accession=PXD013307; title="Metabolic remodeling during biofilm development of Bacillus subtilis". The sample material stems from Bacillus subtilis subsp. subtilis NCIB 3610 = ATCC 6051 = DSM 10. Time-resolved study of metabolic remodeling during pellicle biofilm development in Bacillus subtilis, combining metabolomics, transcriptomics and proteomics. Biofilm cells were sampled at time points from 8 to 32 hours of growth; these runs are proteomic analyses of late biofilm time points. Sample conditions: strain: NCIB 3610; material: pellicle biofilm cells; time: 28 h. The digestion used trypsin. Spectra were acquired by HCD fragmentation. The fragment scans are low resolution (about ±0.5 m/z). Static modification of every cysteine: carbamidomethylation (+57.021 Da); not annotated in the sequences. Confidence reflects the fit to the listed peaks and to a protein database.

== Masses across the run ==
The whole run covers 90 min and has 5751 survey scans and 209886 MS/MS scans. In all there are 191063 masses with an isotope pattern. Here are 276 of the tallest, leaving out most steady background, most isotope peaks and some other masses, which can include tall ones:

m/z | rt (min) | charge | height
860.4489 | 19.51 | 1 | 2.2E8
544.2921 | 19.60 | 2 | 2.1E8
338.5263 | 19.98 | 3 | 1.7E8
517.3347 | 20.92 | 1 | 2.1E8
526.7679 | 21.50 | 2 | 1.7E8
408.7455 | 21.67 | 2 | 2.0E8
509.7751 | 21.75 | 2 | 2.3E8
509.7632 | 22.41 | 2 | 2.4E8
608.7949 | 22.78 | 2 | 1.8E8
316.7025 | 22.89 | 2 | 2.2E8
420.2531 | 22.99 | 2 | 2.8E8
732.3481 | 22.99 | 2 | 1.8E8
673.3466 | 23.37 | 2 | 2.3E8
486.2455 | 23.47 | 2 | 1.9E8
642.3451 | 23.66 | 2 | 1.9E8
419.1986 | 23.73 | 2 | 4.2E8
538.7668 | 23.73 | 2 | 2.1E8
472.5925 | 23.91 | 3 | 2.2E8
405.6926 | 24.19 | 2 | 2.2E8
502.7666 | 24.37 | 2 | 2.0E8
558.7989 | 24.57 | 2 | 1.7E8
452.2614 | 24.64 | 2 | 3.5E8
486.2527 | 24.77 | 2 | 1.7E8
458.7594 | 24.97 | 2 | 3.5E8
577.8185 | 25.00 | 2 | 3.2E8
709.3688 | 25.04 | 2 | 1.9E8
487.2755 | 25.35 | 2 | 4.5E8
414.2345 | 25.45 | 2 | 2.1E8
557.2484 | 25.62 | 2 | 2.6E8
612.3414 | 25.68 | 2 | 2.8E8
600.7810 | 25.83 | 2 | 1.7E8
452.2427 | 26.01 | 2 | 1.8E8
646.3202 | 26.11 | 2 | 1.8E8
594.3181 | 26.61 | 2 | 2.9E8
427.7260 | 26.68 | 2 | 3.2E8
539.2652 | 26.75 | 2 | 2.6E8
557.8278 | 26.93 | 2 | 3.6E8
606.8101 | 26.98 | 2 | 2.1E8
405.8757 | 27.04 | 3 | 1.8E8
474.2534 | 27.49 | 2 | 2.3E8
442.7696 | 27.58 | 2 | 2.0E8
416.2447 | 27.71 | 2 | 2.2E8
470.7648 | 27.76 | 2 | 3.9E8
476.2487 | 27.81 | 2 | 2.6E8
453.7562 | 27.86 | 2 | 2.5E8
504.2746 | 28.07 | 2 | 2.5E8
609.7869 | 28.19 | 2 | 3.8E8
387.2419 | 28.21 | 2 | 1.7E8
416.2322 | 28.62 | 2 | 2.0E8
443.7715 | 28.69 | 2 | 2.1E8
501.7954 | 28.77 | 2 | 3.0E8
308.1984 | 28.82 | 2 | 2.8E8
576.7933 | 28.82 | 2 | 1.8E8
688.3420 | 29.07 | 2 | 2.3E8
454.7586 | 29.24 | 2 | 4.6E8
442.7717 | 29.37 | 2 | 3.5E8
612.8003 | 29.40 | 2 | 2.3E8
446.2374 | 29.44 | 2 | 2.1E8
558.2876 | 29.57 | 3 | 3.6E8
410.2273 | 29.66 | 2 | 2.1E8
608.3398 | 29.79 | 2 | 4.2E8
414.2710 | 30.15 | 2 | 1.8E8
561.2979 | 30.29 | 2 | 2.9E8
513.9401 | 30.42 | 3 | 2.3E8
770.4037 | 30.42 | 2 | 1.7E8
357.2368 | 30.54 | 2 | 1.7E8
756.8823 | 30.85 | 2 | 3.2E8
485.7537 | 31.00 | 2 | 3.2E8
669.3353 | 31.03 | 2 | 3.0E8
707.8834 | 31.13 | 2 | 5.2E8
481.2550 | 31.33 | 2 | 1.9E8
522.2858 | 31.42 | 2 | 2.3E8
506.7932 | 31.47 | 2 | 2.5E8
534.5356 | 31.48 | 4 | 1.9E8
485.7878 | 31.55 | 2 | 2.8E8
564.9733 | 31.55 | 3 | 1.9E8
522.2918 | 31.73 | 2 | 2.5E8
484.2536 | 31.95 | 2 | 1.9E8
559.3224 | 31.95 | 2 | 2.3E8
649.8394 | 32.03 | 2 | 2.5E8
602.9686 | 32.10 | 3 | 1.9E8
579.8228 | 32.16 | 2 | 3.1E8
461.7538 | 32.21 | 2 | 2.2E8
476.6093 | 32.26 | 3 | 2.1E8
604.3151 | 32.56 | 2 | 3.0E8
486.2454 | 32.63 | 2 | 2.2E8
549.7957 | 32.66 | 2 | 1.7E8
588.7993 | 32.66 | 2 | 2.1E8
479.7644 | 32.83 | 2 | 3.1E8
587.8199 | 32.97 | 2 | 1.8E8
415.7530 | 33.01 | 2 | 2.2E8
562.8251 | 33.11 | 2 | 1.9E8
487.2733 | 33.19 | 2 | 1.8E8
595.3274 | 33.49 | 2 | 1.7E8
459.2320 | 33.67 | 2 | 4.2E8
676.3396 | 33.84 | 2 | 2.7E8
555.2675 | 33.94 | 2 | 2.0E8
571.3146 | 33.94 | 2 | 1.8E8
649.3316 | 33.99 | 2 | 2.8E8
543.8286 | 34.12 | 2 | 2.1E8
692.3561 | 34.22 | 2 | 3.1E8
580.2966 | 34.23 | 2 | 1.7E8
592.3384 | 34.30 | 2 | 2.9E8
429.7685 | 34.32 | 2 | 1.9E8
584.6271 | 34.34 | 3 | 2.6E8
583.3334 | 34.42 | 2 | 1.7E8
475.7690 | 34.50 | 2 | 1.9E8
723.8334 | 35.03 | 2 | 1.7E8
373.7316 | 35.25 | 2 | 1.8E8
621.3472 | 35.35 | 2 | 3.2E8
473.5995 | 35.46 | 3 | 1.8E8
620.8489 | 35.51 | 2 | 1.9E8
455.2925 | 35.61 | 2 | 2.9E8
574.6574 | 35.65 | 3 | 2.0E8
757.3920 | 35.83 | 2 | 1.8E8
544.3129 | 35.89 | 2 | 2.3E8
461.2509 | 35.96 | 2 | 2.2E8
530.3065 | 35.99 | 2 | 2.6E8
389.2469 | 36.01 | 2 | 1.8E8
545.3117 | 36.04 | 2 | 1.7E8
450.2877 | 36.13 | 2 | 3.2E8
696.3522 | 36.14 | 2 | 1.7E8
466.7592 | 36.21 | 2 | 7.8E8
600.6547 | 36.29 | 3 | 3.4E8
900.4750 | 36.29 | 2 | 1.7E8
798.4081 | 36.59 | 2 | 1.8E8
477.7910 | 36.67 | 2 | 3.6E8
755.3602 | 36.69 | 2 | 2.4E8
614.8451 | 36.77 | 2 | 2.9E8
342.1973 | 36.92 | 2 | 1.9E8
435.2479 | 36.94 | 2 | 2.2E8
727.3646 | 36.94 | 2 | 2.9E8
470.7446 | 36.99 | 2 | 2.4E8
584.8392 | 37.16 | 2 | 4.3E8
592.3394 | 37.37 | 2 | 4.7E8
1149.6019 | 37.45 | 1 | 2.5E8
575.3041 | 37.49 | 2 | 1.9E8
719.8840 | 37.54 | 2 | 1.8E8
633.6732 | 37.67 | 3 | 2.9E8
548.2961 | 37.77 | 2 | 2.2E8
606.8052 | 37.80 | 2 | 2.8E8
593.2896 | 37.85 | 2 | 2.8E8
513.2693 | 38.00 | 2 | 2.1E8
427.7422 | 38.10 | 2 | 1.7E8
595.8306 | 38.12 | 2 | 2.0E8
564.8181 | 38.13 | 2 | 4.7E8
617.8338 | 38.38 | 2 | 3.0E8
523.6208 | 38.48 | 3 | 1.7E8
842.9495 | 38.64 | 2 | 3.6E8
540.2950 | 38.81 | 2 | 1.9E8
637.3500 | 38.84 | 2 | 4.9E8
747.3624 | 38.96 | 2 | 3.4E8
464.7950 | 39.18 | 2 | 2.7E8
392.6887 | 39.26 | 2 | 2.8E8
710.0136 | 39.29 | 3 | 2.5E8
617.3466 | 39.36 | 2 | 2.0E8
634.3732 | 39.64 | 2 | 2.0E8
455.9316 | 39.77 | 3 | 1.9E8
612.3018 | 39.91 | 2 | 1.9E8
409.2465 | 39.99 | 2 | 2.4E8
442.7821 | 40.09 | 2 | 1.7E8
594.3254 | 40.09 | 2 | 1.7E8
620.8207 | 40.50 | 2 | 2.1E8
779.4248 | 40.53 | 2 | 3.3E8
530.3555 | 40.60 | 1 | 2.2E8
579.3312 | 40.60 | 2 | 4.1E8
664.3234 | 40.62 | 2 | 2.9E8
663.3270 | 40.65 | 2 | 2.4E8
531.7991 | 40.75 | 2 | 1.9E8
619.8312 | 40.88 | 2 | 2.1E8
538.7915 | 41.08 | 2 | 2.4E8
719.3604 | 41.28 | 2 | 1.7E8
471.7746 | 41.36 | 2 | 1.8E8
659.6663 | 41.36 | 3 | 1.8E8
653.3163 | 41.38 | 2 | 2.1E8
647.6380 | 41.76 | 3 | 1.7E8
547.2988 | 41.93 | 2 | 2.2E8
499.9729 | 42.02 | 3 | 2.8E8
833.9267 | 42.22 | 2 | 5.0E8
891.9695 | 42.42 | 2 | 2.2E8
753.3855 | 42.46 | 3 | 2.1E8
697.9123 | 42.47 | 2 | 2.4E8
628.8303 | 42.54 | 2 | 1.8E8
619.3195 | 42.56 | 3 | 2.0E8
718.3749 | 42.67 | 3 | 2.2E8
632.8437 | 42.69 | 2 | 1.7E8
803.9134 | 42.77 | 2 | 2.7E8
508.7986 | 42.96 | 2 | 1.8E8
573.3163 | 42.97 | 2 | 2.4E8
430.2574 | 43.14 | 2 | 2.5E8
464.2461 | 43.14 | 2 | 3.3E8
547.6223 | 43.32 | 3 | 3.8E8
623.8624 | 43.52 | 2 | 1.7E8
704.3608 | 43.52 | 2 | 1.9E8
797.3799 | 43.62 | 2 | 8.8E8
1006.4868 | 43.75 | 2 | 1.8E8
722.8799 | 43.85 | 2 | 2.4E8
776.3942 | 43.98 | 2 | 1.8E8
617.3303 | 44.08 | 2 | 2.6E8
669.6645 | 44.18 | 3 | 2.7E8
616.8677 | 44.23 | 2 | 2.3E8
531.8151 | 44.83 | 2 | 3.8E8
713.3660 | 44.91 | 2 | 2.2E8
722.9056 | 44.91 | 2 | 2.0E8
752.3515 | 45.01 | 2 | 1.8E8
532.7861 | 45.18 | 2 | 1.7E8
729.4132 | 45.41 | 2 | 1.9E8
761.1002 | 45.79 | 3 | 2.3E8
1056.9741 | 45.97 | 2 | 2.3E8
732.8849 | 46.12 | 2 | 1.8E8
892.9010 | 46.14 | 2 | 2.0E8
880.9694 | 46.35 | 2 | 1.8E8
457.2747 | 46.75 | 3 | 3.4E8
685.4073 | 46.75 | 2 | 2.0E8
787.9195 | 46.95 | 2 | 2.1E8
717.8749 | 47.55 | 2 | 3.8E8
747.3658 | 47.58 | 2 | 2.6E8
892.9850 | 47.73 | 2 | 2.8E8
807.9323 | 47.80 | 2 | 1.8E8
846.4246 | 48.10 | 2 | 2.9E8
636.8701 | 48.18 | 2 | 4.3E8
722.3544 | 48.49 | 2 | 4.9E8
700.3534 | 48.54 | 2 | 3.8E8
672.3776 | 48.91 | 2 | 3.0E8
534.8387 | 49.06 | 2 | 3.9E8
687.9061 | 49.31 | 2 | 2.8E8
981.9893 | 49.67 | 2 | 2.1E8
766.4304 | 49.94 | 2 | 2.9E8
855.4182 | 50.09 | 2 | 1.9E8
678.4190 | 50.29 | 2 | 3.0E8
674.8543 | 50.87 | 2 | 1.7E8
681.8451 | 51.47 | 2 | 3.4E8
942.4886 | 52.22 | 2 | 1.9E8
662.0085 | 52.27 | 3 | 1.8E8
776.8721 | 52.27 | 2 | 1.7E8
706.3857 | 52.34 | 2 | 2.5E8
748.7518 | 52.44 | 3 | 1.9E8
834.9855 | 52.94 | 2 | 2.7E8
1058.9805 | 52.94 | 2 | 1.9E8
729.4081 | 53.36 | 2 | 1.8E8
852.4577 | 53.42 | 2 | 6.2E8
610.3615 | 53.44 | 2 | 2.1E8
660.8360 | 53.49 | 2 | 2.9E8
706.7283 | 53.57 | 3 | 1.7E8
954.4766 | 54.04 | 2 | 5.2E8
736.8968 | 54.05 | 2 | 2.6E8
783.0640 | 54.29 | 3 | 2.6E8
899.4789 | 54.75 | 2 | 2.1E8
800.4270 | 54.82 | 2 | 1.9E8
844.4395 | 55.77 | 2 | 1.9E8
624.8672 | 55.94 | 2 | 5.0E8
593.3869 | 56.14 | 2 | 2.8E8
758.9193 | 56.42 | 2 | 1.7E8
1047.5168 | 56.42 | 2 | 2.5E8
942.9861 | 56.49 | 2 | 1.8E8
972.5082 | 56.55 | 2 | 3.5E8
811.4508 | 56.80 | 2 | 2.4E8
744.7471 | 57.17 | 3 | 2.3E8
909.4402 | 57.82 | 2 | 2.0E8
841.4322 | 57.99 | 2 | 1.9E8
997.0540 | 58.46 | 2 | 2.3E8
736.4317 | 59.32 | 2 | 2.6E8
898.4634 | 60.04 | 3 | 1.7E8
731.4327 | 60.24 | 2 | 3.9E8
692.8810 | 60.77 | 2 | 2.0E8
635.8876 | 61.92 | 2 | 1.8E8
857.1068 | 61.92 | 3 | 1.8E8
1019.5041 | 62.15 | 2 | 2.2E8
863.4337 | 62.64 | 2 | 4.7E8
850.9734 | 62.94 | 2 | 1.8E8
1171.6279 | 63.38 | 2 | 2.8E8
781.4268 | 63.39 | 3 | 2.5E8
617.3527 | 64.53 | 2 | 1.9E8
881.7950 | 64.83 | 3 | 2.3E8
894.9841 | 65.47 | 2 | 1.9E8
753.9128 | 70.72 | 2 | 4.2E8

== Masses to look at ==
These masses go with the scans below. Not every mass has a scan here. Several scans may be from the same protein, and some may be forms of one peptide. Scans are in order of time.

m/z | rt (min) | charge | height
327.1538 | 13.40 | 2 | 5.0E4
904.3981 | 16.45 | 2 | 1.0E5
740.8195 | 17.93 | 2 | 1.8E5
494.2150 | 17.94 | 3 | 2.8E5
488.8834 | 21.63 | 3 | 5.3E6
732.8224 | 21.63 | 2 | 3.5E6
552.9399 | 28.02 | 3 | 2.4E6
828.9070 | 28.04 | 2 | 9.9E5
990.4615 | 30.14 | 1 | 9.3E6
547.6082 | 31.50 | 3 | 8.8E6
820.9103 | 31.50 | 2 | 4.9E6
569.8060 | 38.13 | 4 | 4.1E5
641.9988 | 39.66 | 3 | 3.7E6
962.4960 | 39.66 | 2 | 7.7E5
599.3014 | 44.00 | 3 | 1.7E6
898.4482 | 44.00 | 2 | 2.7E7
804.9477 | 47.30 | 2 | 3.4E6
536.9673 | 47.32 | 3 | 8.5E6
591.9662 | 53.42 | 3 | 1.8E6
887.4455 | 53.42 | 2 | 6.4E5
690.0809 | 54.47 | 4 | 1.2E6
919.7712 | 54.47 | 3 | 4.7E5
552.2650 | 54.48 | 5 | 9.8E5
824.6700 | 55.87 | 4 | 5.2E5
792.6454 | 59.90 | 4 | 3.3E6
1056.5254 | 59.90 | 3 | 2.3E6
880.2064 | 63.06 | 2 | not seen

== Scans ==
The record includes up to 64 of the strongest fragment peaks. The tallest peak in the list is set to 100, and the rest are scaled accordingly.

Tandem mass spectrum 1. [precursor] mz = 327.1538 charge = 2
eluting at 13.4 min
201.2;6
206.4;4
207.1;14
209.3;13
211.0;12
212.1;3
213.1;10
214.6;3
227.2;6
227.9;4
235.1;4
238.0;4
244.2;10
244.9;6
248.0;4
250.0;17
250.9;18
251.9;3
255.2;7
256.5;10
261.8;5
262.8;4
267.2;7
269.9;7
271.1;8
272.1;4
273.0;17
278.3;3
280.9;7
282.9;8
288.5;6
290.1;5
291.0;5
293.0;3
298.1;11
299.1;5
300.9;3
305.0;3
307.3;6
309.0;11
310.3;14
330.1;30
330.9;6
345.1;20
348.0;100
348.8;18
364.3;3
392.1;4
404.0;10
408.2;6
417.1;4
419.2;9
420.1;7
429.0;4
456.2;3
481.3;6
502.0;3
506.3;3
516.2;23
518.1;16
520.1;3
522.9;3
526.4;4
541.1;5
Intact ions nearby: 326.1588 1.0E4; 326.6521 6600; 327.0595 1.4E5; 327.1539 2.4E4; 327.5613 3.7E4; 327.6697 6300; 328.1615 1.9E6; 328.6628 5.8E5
Putative peptide: no confident match

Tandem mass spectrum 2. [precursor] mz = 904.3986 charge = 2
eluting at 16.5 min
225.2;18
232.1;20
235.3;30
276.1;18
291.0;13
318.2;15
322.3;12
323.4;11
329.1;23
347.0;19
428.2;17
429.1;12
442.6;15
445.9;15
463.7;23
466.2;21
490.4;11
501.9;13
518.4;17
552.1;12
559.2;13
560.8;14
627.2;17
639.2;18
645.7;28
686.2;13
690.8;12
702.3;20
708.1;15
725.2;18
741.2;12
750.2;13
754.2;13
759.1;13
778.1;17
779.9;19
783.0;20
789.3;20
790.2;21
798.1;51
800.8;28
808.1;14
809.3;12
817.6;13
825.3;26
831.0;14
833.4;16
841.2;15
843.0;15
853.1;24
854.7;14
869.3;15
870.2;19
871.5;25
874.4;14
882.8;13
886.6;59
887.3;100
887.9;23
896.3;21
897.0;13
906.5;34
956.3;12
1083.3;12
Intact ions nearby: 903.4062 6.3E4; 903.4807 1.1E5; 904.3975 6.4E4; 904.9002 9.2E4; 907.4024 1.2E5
Putative peptide: unknown

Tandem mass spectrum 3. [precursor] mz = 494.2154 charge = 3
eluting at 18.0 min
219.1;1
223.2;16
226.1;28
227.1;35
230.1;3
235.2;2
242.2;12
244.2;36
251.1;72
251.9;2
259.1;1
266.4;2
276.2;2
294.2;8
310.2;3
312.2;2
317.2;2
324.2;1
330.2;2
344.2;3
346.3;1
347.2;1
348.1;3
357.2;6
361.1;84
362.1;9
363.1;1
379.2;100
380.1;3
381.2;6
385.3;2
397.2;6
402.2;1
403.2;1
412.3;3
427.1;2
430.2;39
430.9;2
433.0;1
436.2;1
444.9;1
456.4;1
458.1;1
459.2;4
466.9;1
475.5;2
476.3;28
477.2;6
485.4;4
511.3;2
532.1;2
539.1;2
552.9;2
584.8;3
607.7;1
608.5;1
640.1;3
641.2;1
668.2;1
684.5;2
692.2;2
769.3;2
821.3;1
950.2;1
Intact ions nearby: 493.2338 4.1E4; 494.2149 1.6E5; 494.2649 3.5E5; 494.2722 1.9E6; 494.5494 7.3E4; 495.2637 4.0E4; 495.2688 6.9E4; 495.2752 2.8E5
Putative peptide: LAQM(ox)AEECGYHR, very likely, 90%
From: N-acetyl-S-alkylcysteine monooxygenase (cmoO, O34846)
Ion assignments: 294.2 -> y2-H2O | 511.3 -> y8++ | 532.1 -> y4 | 584.8 -> y9++ | 692.2 -> y5

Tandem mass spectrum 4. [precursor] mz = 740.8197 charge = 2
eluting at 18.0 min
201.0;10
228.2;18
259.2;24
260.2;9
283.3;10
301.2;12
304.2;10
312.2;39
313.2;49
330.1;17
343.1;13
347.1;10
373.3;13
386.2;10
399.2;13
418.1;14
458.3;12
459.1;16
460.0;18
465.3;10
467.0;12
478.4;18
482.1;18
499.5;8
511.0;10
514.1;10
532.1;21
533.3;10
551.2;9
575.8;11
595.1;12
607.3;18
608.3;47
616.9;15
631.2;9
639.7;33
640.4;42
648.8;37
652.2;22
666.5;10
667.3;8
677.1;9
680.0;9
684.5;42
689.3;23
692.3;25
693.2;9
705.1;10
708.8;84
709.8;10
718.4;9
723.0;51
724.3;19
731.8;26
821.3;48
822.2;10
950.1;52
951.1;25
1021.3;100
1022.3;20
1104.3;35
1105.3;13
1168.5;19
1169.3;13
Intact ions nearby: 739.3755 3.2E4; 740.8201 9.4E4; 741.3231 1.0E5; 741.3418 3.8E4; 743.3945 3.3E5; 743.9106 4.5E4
Putative peptide: LAQM(ox)AEECGYHR, near certain, 99%
From: N-acetyl-S-alkylcysteine monooxygenase (cmoO, O34846)
Ion assignments: 312.2 -> y2 | 313.2 -> b3 | 532.1 -> y4 | 533.3 -> y4 isotope | 648.8 -> y10++ | 684.5 -> y11++ | 692.3 -> y5 | 693.2 -> y5 isotope | 731.8 -> precursor-H2O++ | 821.3 -> y6 | 822.2 -> y6 isotope | 1021.3 -> y8 | 1022.3 -> y8 isotope | 1168.5 -> y9 | 1169.3 -> y9 isotope

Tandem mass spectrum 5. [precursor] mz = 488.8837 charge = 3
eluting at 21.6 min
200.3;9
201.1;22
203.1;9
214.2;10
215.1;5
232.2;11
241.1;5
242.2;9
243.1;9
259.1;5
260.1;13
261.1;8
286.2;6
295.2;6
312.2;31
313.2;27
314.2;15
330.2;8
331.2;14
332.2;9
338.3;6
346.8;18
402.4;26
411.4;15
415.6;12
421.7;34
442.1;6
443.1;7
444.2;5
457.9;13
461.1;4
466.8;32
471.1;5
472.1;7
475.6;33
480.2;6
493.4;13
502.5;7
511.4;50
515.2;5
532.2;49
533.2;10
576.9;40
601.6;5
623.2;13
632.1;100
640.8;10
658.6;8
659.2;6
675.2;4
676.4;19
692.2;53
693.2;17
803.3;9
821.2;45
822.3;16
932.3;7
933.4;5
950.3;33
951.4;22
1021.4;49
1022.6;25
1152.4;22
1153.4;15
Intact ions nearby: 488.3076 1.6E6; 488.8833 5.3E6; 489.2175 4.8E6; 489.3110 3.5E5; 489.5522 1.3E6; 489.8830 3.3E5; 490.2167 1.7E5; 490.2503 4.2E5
Against scan 3, this peptide measures about 16.00 Da lighter. Shared peaks include scan 3's y4, y5 and y8++. Shifted by that mass, divided by the ion's charge: scan 3's y9++ to 576.9.
Putative peptide: LAQMAEECGYHR, near certain, 99%
From: N-acetyl-S-alkylcysteine monooxygenase (cmoO, O34846)
Ion assignments: 312.2 -> y2 | 346.8 -> y5++ | 402.4 -> y6-H2O++ | 411.4 -> y6++ | 466.8 -> y7-H2O++ or b8++ | 475.6 -> y7++ | 511.4 -> y8++ | 532.2 -> y4 | 533.2 -> y4 isotope | 576.9 -> y9++ | 640.8 -> y10++ | 675.2 -> y5-NH3 | 676.4 -> y11++ | 692.2 -> y5 | 693.2 -> y5 isotope | 803.3 -> y6-H2O | 821.2 -> y6 | 822.3 -> y6 isotope | 932.3 -> y7-H2O | 950.3 -> y7 | 951.4 -> y7 isotope | 1021.4 -> y8 | 1022.6 -> y8 isotope | 1152.4 -> y9

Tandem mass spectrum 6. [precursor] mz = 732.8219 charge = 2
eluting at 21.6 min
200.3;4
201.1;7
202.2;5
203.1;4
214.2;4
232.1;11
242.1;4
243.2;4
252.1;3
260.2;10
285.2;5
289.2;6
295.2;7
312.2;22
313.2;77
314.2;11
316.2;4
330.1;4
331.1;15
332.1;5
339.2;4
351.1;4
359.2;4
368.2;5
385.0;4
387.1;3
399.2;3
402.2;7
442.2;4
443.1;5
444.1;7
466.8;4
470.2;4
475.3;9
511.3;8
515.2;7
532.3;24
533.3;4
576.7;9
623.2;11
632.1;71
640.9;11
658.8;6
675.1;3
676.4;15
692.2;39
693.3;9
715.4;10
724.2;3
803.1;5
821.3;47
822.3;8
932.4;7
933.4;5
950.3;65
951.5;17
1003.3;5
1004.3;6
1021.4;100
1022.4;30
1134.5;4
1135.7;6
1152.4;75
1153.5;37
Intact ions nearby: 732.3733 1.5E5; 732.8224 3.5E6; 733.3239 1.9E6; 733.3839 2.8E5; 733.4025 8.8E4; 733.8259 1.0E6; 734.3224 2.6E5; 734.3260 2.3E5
The same neutral mass as scan 5, in a different charge state and at about the same time. The peaks in common include scan 5's y6, y7, y8, y8++, y9, y9++, y10++ and y11++.
Putative peptide: LAQMAEECGYHR, near certain, 99%
From: N-acetyl-S-alkylcysteine monooxygenase (cmoO, O34846)
Ion assignments: 285.2 -> a3 | 312.2 -> y2 | 313.2 -> b3 | 444.1 -> b4 | 475.3 -> y3 | 511.3 -> y8++ | 532.3 -> y4 | 533.3 -> y4 isotope | 576.7 -> y9++ | 640.9 -> y10++ | 676.4 -> y11++ | 692.2 -> y5 | 693.3 -> y5 isotope | 821.3 -> y6 | 822.3 -> y6 isotope | 932.4 -> y7-H2O | 950.3 -> y7 | 951.5 -> y7 isotope | 1003.3 -> y8-H2O | 1004.3 -> y8-NH3 | 1021.4 -> y8 | 1022.4 -> y8 isotope | 1134.5 -> y9-H2O | 1152.4 -> y9

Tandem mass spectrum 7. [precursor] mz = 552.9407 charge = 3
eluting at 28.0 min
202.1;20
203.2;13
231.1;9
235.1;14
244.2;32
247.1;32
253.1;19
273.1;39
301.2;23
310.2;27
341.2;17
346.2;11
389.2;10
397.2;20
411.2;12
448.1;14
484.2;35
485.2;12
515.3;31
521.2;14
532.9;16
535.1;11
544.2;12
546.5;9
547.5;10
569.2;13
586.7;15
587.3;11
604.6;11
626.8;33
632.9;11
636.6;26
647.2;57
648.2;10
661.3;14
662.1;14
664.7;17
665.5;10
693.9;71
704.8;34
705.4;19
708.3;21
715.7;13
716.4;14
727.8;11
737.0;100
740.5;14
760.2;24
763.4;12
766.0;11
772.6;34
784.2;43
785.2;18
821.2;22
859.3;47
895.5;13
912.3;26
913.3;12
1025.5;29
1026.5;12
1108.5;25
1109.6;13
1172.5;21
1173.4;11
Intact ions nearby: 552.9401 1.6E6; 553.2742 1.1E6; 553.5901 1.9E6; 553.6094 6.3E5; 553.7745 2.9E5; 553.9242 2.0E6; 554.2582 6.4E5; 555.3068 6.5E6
Putative peptide: LASGGVM(ox)LQHYSSYK, near certain, 99%
From: N-acetyl-S-alkylcysteine monooxygenase (cmoO, O34846)
Ion assignments: 244.2 -> a3 | 301.2 -> a4 | 310.2 -> y2 | 397.2 -> y3 | 484.2 -> y4 | 515.3 -> y14+++ | 586.7 -> y9++ | 636.6 -> y10++ | 647.2 -> y5 | 648.2 -> y5 isotope | 664.7 -> y11++ | 737.0 -> y13++ | 763.4 -> y14-H2O++ | 772.6 -> y14++ | 784.2 -> y6 | 785.2 -> y6 isotope | 912.3 -> y7 | 913.3 -> y7 isotope | 1025.5 -> y8 | 1026.5 -> y8 isotope | 1172.5 -> y9

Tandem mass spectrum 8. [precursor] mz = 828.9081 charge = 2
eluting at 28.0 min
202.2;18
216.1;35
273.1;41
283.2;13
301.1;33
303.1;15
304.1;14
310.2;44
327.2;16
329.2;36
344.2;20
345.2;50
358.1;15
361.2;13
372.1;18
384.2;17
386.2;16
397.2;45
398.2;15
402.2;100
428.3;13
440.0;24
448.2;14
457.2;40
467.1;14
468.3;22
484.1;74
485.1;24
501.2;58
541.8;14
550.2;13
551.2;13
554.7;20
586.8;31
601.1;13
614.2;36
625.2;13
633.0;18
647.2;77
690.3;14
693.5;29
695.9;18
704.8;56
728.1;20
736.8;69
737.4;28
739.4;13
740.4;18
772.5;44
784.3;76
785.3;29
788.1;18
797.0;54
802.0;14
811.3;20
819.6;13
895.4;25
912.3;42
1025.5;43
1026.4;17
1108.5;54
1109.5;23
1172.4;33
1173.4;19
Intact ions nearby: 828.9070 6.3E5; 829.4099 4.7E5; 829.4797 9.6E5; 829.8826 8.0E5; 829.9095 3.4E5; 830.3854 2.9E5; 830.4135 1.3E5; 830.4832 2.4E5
Same neutral mass as scan 7, at another charge and at about the same time. Recurring here: scan 7's y5, y6, y7, y8, y9, y9++, y13++ and y14++.
Putative peptide: LASGGVM(ox)LQHYSSYK, near certain, 99%
From: N-acetyl-S-alkylcysteine monooxygenase (cmoO, O34846)
Ion assignments: 310.2 -> y2 | 329.2 -> b4 | 358.1 -> a5 | 386.2 -> b5 | 397.2 -> y3 | 398.2 -> y3 isotope | 457.2 -> y7++ or a6 | 467.1 -> b6-H2O or y4-NH3 | 484.1 -> y4 | 586.8 -> y9++ | 614.2 -> b7-H2O | 647.2 -> y5 | 693.5 -> y12++ | 736.8 -> y13++ | 772.5 -> y14++ | 784.3 -> y6 | 785.3 -> y6 isotope | 895.4 -> y7-NH3 | 912.3 -> y7 | 1025.5 -> y8 | 1026.4 -> y8 isotope | 1172.4 -> y9 | 1173.4 -> y9 isotope

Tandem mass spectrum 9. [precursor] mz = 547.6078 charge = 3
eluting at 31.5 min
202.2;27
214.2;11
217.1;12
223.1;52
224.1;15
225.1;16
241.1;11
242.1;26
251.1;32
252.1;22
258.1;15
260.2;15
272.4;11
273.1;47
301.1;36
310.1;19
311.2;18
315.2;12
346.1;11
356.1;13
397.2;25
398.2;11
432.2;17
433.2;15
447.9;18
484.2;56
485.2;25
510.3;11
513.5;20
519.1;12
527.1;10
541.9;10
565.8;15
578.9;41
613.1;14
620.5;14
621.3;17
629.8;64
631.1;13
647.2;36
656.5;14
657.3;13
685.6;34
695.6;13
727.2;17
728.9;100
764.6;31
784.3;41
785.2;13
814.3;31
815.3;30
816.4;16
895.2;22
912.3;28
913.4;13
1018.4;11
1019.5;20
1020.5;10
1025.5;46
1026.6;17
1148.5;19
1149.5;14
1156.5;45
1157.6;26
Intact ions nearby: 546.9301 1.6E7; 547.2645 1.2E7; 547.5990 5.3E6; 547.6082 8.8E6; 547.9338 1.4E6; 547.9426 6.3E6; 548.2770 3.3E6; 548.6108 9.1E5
Against scan 7, this peptide measures about 16.00 Da lighter. The peaks in common include scan 7's y2, y3, y4, y5, y6, y7 and y8. Shifted by that mass, divided by the ion's charge: that scan's y9 to 1156.5, y9++ to 578.9, y13++ to 728.9, y14++ to 764.6.
Putative peptide: LASGGVMLQHYSSYK, near certain, 99%
From: N-acetyl-S-alkylcysteine monooxygenase (cmoO, O34846)
Ion assignments: 301.1 -> a4 | 310.1 -> y2 | 356.1 -> b8-H2O++ | 397.2 -> y3 | 484.2 -> y4 | 513.5 -> y8++ | 541.9 -> precursor-H2O+++ | 578.9 -> y9++ | 647.2 -> y5 | 685.6 -> y12++ | 728.9 -> y13++ | 764.6 -> y14++ | 784.3 -> y6 | 785.2 -> y6 isotope | 912.3 -> y7 | 913.4 -> y7 isotope | 1025.5 -> y8 | 1026.6 -> y8 isotope | 1156.5 -> y9

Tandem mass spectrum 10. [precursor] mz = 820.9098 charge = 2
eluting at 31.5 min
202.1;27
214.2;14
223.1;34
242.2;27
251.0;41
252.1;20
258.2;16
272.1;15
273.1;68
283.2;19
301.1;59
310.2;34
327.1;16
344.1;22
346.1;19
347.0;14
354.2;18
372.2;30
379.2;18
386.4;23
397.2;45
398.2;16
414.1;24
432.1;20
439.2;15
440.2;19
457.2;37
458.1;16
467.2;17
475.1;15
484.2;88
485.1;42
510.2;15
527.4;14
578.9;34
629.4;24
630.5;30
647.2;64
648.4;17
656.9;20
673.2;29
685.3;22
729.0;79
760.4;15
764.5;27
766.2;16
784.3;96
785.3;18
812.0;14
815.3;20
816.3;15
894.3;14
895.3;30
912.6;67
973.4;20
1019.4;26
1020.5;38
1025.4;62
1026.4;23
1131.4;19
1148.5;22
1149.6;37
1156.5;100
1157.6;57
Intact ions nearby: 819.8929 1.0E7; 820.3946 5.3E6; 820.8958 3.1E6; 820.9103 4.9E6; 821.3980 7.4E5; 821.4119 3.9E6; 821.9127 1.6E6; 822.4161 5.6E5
Same neutral mass as scan 9, at another charge and at about the same time. The peaks in common include scan 9's y6, y7, y8, y9, y9++, y12++, y13++ and y14++.
Putative peptide: LASGGVMLQHYSSYK, near certain, 99%
From: N-acetyl-S-alkylcysteine monooxygenase (cmoO, O34846)
Ion assignments: 272.1 -> b3 | 301.1 -> a4 | 310.2 -> y2 | 379.2 -> y3-H2O | 386.4 -> b5 | 397.2 -> y3 | 398.2 -> y3 isotope | 457.2 -> a6 or y7++ | 467.2 -> b6-H2O or y4-NH3 | 484.2 -> y4 | 578.9 -> y9++ | 647.2 -> y5 | 648.4 -> y5 isotope | 656.9 -> y11++ | 685.3 -> y12++ | 729.0 -> y13++ | 764.5 -> y14++ | 766.2 -> y6-H2O | 784.3 -> y6 | 785.3 -> y6 isotope | 812.0 -> precursor-H2O++ | 894.3 -> y7-H2O | 895.3 -> y7-NH3 | 912.6 -> y7 | 1025.4 -> y8 | 1026.4 -> y8 isotope | 1156.5 -> y9

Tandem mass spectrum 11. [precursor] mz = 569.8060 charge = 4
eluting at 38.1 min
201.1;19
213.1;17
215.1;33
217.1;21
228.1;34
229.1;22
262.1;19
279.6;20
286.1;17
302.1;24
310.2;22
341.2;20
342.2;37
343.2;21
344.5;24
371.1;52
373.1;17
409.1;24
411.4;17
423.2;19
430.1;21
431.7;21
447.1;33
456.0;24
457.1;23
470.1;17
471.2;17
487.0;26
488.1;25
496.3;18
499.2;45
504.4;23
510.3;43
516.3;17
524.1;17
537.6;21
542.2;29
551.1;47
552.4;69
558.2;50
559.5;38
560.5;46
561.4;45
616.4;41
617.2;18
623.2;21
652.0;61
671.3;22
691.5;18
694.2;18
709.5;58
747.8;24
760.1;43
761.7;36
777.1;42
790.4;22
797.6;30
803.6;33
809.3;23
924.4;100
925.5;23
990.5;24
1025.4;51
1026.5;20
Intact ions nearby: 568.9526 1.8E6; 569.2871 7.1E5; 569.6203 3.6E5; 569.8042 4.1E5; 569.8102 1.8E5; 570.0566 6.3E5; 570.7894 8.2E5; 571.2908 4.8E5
Putative peptide: APGGFQLSTDALQAEYKKPVR, near certain, 99%
From: N-acetyl-S-alkylcysteine monooxygenase (cmoO, O34846)
Ion assignments: 371.1 -> y3 | 411.4 -> y10+++ | 430.1 -> b5 | 499.2 -> y4 | 558.2 -> b6 | 616.4 -> y10++ | 652.0 -> y11++ | 671.3 -> b7 | 709.5 -> y12++ | 760.1 -> y13++ | 790.4 -> y6 | 803.6 -> y14++ | 924.4 -> y16++ | 990.5 -> y8

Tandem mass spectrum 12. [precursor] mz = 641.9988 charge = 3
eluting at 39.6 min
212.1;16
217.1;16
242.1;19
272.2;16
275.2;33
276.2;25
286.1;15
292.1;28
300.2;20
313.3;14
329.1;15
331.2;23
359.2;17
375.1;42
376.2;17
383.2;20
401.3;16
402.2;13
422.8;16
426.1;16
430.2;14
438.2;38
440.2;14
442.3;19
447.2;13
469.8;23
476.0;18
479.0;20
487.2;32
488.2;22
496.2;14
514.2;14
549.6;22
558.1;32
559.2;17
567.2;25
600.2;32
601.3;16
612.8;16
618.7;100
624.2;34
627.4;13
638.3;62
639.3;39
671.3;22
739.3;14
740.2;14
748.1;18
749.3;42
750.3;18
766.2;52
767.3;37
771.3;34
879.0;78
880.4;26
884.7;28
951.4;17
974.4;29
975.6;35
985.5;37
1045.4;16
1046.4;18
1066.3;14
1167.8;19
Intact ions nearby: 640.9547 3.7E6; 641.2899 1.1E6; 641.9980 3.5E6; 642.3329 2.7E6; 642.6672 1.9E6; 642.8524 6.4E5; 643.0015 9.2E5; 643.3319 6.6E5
Against scan 11, this peptide measures about 352.22 Da lighter. Recurring here: that scan's b6 and b7. Shifted by that mass, divided by the ion's charge: that scan's y6 to 438.2 (y3 here), y8 to 638.3 (y5 here), y10++ to 440.2 (y7++ here), y11++ to 476.0 (y8++ here), y14++ to 627.4 (y11++ here).
Putative peptide: APGGFQLSTDALQAEYKK, near certain, 99%
From: N-acetyl-S-alkylcysteine monooxygenase (cmoO, O34846)
Ion assignments: 275.2 -> y2 | 430.2 -> b5 or b9++ | 438.2 -> y3 | 440.2 -> y7++ | 476.0 -> y8++ | 514.2 -> b11-H2O++ | 558.1 -> b6 | 567.2 -> y4 | 627.4 -> y11++ | 638.3 -> y5 | 671.3 -> b7 | 740.2 -> b8-H2O | 748.1 -> y13++ | 766.2 -> y6 | 880.4 -> b17-H2O++ | 974.4 -> b10 | 1045.4 -> b11

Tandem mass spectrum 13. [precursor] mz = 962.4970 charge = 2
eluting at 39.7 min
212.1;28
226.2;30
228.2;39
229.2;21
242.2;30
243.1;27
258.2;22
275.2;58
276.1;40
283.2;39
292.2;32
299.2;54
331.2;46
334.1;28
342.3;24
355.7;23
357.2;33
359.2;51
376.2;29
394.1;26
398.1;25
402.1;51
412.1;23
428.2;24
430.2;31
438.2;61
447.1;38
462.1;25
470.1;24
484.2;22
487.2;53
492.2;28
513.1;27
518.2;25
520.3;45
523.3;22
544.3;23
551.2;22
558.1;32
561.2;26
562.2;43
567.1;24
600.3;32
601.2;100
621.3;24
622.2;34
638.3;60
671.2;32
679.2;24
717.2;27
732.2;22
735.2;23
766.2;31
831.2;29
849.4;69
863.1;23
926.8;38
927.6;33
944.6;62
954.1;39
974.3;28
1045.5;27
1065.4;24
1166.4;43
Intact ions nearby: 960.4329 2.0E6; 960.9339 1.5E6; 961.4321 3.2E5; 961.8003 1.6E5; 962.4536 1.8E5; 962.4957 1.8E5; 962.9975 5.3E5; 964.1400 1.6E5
Same neutral mass as scan 12, at another charge and at about the same time. Shared peaks include that scan's b7, b10, b11, y2, y3, y4, y5 and y6.
Putative peptide: APGGFQLSTDALQAEYKK, near certain, 99%
From: N-acetyl-S-alkylcysteine monooxygenase (cmoO, O34846)
Ion assignments: 226.2 -> b3 | 258.2 -> y2-NH3 | 275.2 -> y2 | 283.2 -> b4 | 412.1 -> b5-H2O | 430.2 -> b5 | 438.2 -> y3 | 558.1 -> b6 | 567.1 -> y4 | 621.3 -> y5-NH3 | 638.3 -> y5 | 671.2 -> b7 | 766.2 -> y6 | 974.3 -> b10 | 1045.5 -> b11 | 1065.4 -> y9 | 1166.4 -> y10

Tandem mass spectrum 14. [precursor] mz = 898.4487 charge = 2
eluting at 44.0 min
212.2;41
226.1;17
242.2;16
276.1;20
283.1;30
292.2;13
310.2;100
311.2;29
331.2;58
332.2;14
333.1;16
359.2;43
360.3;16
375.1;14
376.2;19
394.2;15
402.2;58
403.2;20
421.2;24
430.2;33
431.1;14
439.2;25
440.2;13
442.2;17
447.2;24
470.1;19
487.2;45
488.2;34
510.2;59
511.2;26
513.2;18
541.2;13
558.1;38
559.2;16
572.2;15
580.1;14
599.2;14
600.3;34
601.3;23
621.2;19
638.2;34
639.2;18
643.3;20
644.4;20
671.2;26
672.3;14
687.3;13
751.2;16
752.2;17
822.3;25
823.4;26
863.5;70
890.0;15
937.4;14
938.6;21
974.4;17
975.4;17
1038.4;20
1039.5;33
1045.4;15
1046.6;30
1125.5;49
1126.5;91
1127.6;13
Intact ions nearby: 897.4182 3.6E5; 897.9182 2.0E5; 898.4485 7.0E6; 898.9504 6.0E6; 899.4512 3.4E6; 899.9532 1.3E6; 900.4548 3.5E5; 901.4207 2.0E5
Compared with scan 12, this peptide measures about 128.09 Da lighter. Recurring here: scan 12's b6, b7, b10 and b11. Shifted by that mass: that scan's y3 to 310.2 (y2 here), y4 to 439.2 (y3 here), y5 to 510.2 (y4 here), y6 to 638.2 (y5 here).
Putative peptide: APGGFQLSTDALQAEYK, near certain, 99%
From: N-acetyl-S-alkylcysteine monooxygenase (cmoO, O34846)
Ion assignments: 226.1 -> b3 | 283.1 -> b4 | 292.2 -> y2-H2O | 310.2 -> y2 | 402.2 -> a5 | 421.2 -> y3-H2O | 430.2 -> b5 | 439.2 -> y3 | 510.2 -> y4 | 511.2 -> y4 isotope | 541.2 -> b6-NH3 | 558.1 -> b6 | 559.2 -> b6 isotope | 621.2 -> y5-NH3 | 638.2 -> y5 | 639.2 -> y5 isotope | 643.3 -> a7 | 671.2 -> b7 | 672.3 -> b7 isotope | 751.2 -> y6 | 822.3 -> y7 | 937.4 -> y8 | 974.4 -> b10 | 1038.4 -> y9 | 1045.4 -> b11 | 1125.5 -> y10

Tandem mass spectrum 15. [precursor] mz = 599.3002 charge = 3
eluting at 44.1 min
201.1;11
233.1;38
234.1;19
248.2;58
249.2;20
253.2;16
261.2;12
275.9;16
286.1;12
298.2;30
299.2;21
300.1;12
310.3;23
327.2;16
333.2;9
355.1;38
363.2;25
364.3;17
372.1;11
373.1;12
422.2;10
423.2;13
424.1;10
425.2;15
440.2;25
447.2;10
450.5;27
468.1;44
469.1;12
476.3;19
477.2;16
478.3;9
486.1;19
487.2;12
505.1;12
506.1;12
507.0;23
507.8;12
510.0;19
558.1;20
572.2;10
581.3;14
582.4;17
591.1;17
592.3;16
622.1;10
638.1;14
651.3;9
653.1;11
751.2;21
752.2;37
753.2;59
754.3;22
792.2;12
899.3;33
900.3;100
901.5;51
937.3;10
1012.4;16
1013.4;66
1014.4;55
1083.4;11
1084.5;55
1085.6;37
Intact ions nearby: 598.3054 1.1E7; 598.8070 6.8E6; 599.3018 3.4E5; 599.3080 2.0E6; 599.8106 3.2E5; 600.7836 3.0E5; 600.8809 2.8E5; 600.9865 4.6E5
Same neutral mass as scan 14, at another charge and at about the same time. The peaks in common include that scan's b6, y2, y4, y5, y6 and y8.
Putative peptide: APGGFQLSTDALQAEYK, very likely, 90%
From: N-acetyl-S-alkylcysteine monooxygenase (cmoO, O34846)
Ion assignments: 310.3 -> y2 | 510.0 -> y4 | 558.1 -> b6 | 638.1 -> y5 | 751.2 -> y6 | 937.3 -> y8

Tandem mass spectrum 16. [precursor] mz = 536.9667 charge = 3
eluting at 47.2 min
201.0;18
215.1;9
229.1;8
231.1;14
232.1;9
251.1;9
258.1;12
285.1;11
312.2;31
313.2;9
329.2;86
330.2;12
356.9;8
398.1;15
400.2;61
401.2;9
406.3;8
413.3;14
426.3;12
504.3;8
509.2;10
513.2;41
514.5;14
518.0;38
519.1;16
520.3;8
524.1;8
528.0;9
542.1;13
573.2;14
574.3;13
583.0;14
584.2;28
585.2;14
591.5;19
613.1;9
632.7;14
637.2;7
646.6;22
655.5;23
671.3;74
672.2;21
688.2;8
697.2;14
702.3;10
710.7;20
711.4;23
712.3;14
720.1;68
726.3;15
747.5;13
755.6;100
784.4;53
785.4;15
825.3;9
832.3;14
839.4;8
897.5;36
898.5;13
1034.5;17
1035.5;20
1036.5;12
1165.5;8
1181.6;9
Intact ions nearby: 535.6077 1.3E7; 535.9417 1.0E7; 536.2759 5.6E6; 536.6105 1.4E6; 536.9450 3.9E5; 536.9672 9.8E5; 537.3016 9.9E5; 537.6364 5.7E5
Putative peptide: VAEQFHLLSALAPGR, near certain, 99%
From: N-acetyl-S-alkylcysteine monooxygenase (cmoO, O34846)
Ion assignments: 329.2 -> y3 | 356.9 -> b6++ | 400.2 -> y4 | 401.2 -> y4 isotope | 413.3 -> b7++ | 504.3 -> b9-H2O++ | 513.2 -> y5 | 518.0 -> y10++ | 584.2 -> y6 | 585.2 -> y6 isotope | 591.5 -> y11++ | 655.5 -> y12++ | 671.3 -> y7 | 672.2 -> y7 isotope | 720.1 -> y13++ | 755.6 -> y14++ | 784.4 -> y8 | 785.4 -> y8 isotope | 825.3 -> b7 | 897.5 -> y9 | 898.5 -> y9 isotope | 1034.5 -> y10 | 1181.6 -> y11

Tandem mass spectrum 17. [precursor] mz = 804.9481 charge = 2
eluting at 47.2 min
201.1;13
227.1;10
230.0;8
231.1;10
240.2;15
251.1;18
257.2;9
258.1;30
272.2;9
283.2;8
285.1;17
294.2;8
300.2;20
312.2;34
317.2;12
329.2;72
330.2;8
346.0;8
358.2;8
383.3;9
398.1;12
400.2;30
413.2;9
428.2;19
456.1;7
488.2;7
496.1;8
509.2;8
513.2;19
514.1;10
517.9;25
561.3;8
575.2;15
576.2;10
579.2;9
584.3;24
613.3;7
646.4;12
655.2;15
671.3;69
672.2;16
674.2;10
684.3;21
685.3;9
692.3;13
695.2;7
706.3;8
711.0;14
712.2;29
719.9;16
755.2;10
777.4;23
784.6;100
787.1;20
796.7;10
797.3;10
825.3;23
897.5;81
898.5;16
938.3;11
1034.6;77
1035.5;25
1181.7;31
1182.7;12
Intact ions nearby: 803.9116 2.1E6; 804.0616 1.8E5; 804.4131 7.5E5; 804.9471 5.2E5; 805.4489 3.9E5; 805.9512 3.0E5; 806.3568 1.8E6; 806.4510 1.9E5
The same neutral mass as scan 16, in a different charge state and at about the same time. Shared peaks include scan 16's y6, y7, y8, y9, y10, y10++, y11 and y13++.
Putative peptide: VAEQFHLLSALAPGR, near certain, 99%
From: N-acetyl-S-alkylcysteine monooxygenase (cmoO, O34846)
Ion assignments: 272.2 -> a3 | 300.2 -> b3 | 329.2 -> y3 | 400.2 -> y4 | 428.2 -> b4 | 513.2 -> y5 or b9++ | 517.9 -> y10++ | 575.2 -> b5 | 584.3 -> y6 | 671.3 -> y7 | 672.2 -> y7 isotope | 684.3 -> a6 | 695.2 -> b6-NH3 | 712.2 -> b6 | 719.9 -> y13++ | 784.6 -> y8 | 825.3 -> b7 | 897.5 -> y9 | 898.5 -> y9 isotope | 938.3 -> b8 | 1034.6 -> y10 | 1035.5 -> y10 isotope | 1181.7 -> y11 | 1182.7 -> y11 isotope

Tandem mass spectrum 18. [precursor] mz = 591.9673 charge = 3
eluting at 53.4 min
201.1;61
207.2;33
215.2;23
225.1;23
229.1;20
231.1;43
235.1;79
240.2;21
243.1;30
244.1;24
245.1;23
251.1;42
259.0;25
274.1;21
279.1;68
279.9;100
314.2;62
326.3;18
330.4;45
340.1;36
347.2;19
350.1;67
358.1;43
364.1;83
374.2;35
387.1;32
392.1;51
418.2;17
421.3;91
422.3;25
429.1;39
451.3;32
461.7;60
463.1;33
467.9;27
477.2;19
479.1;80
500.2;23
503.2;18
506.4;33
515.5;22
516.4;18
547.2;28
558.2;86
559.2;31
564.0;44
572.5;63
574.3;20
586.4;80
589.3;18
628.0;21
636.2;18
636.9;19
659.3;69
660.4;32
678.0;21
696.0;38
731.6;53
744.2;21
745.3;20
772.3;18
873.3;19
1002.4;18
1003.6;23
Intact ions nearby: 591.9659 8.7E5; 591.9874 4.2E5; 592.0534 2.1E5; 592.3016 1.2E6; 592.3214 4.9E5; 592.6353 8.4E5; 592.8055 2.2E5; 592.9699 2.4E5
Putative peptide: (pyro)-QFDEKLEELTHFVR, near certain, 99%
From: N-acetyl-S-alkylcysteine monooxygenase (cmoO, O34846)
Ion assignments: 231.1 -> a2 | 259.0 -> b2 | 274.1 -> y2 | 374.2 -> b3 | 421.3 -> y3 | 422.3 -> y3 isotope | 451.3 -> y7++ | 467.9 -> y11+++ | 503.2 -> b4 | 515.5 -> y8++ | 558.2 -> y4 | 559.2 -> y4 isotope | 572.5 -> y9++ | 636.2 -> y10++ | 659.3 -> y5 | 660.4 -> y5 isotope | 744.2 -> b6 | 772.3 -> y6 | 873.3 -> b7 | 1002.4 -> b8

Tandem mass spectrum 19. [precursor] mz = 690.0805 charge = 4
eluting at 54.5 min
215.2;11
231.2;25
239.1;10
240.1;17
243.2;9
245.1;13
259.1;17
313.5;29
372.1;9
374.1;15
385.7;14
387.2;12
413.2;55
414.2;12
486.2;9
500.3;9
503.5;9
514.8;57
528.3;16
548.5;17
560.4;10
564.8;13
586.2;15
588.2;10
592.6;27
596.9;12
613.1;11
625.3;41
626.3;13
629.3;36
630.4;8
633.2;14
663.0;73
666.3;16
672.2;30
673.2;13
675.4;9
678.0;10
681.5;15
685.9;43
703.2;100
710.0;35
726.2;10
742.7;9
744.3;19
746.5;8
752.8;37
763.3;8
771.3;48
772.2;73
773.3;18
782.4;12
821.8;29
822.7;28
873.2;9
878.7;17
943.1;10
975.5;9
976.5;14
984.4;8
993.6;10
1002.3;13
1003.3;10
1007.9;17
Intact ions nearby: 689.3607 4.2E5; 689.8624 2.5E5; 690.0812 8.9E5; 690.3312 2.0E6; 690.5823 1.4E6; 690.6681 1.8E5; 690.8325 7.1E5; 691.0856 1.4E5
Against scan 18, this peptide measures about 983.41 Da heavier. The peaks in common include that scan's b2, b3, b6 and b7. Moved by the same mass, divided by the ion's charge: that scan's y7++ to 943.1 (y15++ here).
Putative peptide: (pyro)-QFDEKLEELTHFVRDDFPDTHR, near certain, 99%
From: N-acetyl-S-alkylcysteine monooxygenase (cmoO, O34846)
Ion assignments: 231.2 -> a2 | 259.1 -> b2 | 374.1 -> b3 | 413.2 -> y3 | 414.2 -> y3 isotope | 486.2 -> b4-NH3 | 514.8 -> y12+++ | 528.3 -> y4 | 586.2 -> y14+++ or b14+++ | 625.3 -> y5 | 626.3 -> y5 isotope | 629.3 -> y10++ or y15+++ | 663.0 -> b16+++ | 672.2 -> y16+++ | 685.9 -> precursor-H2O++++ | 703.2 -> y11++ | 710.0 -> y17+++ | 726.2 -> b6-H2O | 744.3 -> b6 | 752.8 -> y18+++ | 763.3 -> y12-NH3++ | 771.3 -> y12++ | 772.2 -> y6 | 773.3 -> y6 isotope | 821.8 -> y13++ | 873.2 -> b7 | 878.7 -> y14++ or b14++ | 943.1 -> y15++ | 993.6 -> b16++ | 1002.3 -> y8 or b8

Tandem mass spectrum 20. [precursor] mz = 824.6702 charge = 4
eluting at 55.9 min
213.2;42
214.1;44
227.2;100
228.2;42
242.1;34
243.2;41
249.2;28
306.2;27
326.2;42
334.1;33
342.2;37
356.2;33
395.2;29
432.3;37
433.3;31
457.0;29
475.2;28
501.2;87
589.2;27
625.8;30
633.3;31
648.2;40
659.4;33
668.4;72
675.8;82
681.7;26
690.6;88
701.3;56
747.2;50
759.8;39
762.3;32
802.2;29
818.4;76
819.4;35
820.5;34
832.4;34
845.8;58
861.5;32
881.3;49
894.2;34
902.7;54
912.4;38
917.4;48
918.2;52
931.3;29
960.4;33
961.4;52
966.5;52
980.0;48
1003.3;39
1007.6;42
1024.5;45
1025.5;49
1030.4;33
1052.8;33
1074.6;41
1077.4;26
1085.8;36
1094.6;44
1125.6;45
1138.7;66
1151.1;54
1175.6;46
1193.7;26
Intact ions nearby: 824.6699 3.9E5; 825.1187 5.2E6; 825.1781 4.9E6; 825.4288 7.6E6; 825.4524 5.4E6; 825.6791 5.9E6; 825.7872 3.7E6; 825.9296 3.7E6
Putative peptide: FWVAEHHNNDEIAGSAPEVLLGYLAASTRK, very likely, 90%
From: N-acetyl-S-alkylcysteine monooxygenase (cmoO, O34846)
Ion assignments: 306.2 -> a2 | 334.1 -> b2 | 625.8 -> b10++ | 633.3 -> y6 or b5 | 690.6 -> b11++ | 902.7 -> y18++ | 966.5 -> y9 | 1003.3 -> b18++ | 1052.8 -> b19++

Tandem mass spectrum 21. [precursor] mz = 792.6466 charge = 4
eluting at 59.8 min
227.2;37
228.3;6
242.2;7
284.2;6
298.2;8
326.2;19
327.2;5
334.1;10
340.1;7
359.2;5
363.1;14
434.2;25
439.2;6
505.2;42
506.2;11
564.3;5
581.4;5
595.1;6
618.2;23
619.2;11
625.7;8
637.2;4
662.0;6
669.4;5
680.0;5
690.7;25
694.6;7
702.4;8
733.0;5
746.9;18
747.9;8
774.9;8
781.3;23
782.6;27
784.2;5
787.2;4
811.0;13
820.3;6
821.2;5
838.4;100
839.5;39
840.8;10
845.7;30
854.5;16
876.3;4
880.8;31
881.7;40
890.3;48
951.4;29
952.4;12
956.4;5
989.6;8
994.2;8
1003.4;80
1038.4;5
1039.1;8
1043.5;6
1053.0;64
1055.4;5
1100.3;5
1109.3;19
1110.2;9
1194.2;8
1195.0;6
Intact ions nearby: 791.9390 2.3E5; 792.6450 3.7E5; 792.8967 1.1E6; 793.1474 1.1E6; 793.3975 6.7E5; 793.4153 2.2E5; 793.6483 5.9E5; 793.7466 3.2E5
Against scan 20, this peptide measures about 128.09 Da lighter. The peaks in common include scan 20's b2, b10++ and b19++.
Putative peptide: FWVAEHHNNDEIAGSAPEVLLGYLAASTR, near certain, 99%
From: N-acetyl-S-alkylcysteine monooxygenase (cmoO, O34846)
Ion assignments: 334.1 -> b2 | 363.1 -> y3 | 434.2 -> y4 | 505.2 -> y5 | 506.2 -> y5 isotope | 618.2 -> y6 | 619.2 -> y6 isotope | 625.7 -> b10++ | 746.9 -> b12++ | 774.9 -> y15++ | 781.3 -> y7 | 782.6 -> b13++ | 811.0 -> b14++ | 820.3 -> y8-H2O | 838.4 -> y8 or y17++ | 854.5 -> b15++ | 880.8 -> b16-H2O++ | 890.3 -> b16++ | 951.4 -> y9 | 952.4 -> y9 isotope | 1003.4 -> b18++ or b8-H2O | 1043.5 -> b19-H2O++ | 1053.0 -> b19++ | 1109.3 -> b20++ | 1194.2 -> b22++

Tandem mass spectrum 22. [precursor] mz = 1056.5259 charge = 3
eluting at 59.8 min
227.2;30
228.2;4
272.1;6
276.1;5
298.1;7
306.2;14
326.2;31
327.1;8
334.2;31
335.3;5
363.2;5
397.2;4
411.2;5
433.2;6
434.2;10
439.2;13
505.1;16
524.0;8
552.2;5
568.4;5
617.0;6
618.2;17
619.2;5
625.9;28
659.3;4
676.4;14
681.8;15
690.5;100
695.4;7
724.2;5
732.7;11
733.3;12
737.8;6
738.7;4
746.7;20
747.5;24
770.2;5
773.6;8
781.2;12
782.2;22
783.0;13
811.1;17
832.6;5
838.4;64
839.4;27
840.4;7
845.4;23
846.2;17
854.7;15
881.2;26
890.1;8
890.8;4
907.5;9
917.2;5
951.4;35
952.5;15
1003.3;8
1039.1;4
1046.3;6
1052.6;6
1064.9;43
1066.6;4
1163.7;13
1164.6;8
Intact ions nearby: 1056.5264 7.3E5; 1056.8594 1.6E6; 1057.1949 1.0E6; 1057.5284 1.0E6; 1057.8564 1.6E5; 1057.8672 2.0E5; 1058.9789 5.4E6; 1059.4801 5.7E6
The same neutral mass as scan 21, in a different charge state and at about the same time. The peaks in common include scan 21's b16++, b19++, y3, y4, y5, y6, y7 and y9.
Putative peptide: FWVAEHHNNDEIAGSAPEVLLGYLAASTR, near certain, 99%
From: N-acetyl-S-alkylcysteine monooxygenase (cmoO, O34846)
Ion assignments: 276.1 -> y2 | 306.2 -> a2 | 334.2 -> b2 | 363.2 -> y3 | 433.2 -> b3 | 434.2 -> y4 | 505.1 -> y5 | 568.4 -> b9++ | 618.2 -> y6 | 619.2 -> y6 isotope | 625.9 -> b10++ or b17+++ | 690.5 -> b11++ | 695.4 -> y13++ | 746.7 -> b12++ | 770.2 -> b6 | 781.2 -> y7 | 782.2 -> b13++ | 811.1 -> b14++ | 838.4 -> y8 | 839.4 -> y8 isotope | 854.7 -> b15++ | 890.1 -> b16++ | 907.5 -> b7 | 951.4 -> y9 | 952.5 -> y9 isotope | 1003.3 -> b18++ or b8-H2O | 1052.6 -> b19++ | 1064.9 -> y21-H2O++ or y10 | 1163.7 -> y11 | 1164.6 -> y11 isotope

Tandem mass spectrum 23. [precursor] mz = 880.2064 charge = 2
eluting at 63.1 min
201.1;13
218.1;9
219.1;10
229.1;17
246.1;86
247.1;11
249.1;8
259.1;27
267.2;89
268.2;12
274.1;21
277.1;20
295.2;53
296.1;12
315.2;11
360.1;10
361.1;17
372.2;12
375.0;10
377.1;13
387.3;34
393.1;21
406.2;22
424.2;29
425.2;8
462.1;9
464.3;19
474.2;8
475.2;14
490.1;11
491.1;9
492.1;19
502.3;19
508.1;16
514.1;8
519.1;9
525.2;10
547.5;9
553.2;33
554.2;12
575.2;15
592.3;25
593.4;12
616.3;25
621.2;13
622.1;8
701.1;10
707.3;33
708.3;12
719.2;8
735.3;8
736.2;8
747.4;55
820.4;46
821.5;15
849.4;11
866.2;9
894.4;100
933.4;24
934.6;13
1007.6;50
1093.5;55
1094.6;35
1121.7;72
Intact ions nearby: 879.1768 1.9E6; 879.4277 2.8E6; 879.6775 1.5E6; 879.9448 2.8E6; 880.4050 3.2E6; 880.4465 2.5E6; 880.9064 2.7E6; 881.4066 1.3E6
Putative peptide: not identified

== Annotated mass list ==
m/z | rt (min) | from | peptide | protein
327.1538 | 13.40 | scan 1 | unknown | -
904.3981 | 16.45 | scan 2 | unknown | -
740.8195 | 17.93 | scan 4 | LAQM(ox)AEECGYHR | cmoO
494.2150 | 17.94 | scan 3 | LAQM(ox)AEECGYHR | cmoO
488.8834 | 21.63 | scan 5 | LAQMAEECGYHR | cmoO
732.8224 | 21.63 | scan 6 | LAQMAEECGYHR | cmoO
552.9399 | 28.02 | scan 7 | LASGGVM(ox)LQHYSSYK | cmoO
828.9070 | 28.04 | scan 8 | LASGGVM(ox)LQHYSSYK | cmoO
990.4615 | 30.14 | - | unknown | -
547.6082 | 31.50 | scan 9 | LASGGVMLQHYSSYK | cmoO
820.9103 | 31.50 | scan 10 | LASGGVMLQHYSSYK | cmoO
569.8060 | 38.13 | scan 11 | APGGFQLSTDALQAEYKKPVR | cmoO
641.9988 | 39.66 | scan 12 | APGGFQLSTDALQAEYKK | cmoO
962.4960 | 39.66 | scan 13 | APGGFQLSTDALQAEYKK | cmoO
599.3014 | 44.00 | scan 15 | APGGFQLSTDALQAEYK | cmoO
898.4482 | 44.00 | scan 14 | APGGFQLSTDALQAEYK | cmoO
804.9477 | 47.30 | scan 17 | VAEQFHLLSALAPGR | cmoO
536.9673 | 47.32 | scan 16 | VAEQFHLLSALAPGR | cmoO
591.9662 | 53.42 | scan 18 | (pyro)-QFDEKLEELTHFVR | cmoO
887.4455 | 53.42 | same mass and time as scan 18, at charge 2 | (pyro)-QFDEKLEELTHFVR | cmoO
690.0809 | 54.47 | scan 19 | (pyro)-QFDEKLEELTHFVRDDFPDTHR | cmoO
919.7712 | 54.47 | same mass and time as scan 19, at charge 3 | (pyro)-QFDEKLEELTHFVRDDFPDTHR | cmoO
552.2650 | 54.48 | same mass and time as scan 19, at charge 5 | (pyro)-QFDEKLEELTHFVRDDFPDTHR | cmoO
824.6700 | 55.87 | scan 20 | FWVAEHHNNDEIAGSAPEVLLGYLAASTRK | cmoO
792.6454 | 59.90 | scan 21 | FWVAEHHNNDEIAGSAPEVLLGYLAASTR | cmoO
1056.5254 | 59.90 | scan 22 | FWVAEHHNNDEIAGSAPEVLLGYLAASTR | cmoO
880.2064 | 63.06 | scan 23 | unknown | -

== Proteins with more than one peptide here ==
- Scans 3, 4, 5, 6, 7, 8, 9, 10, 11, 12, 13, 14, 15, 16, 17, 18, 19, 20, 21 and 22: 10 peptides of N-acetyl-S-alkylcysteine monooxygenase (cmoO, O34846). These scans cover residues 28-69, 72-101 and 109-151 of its 334 residues.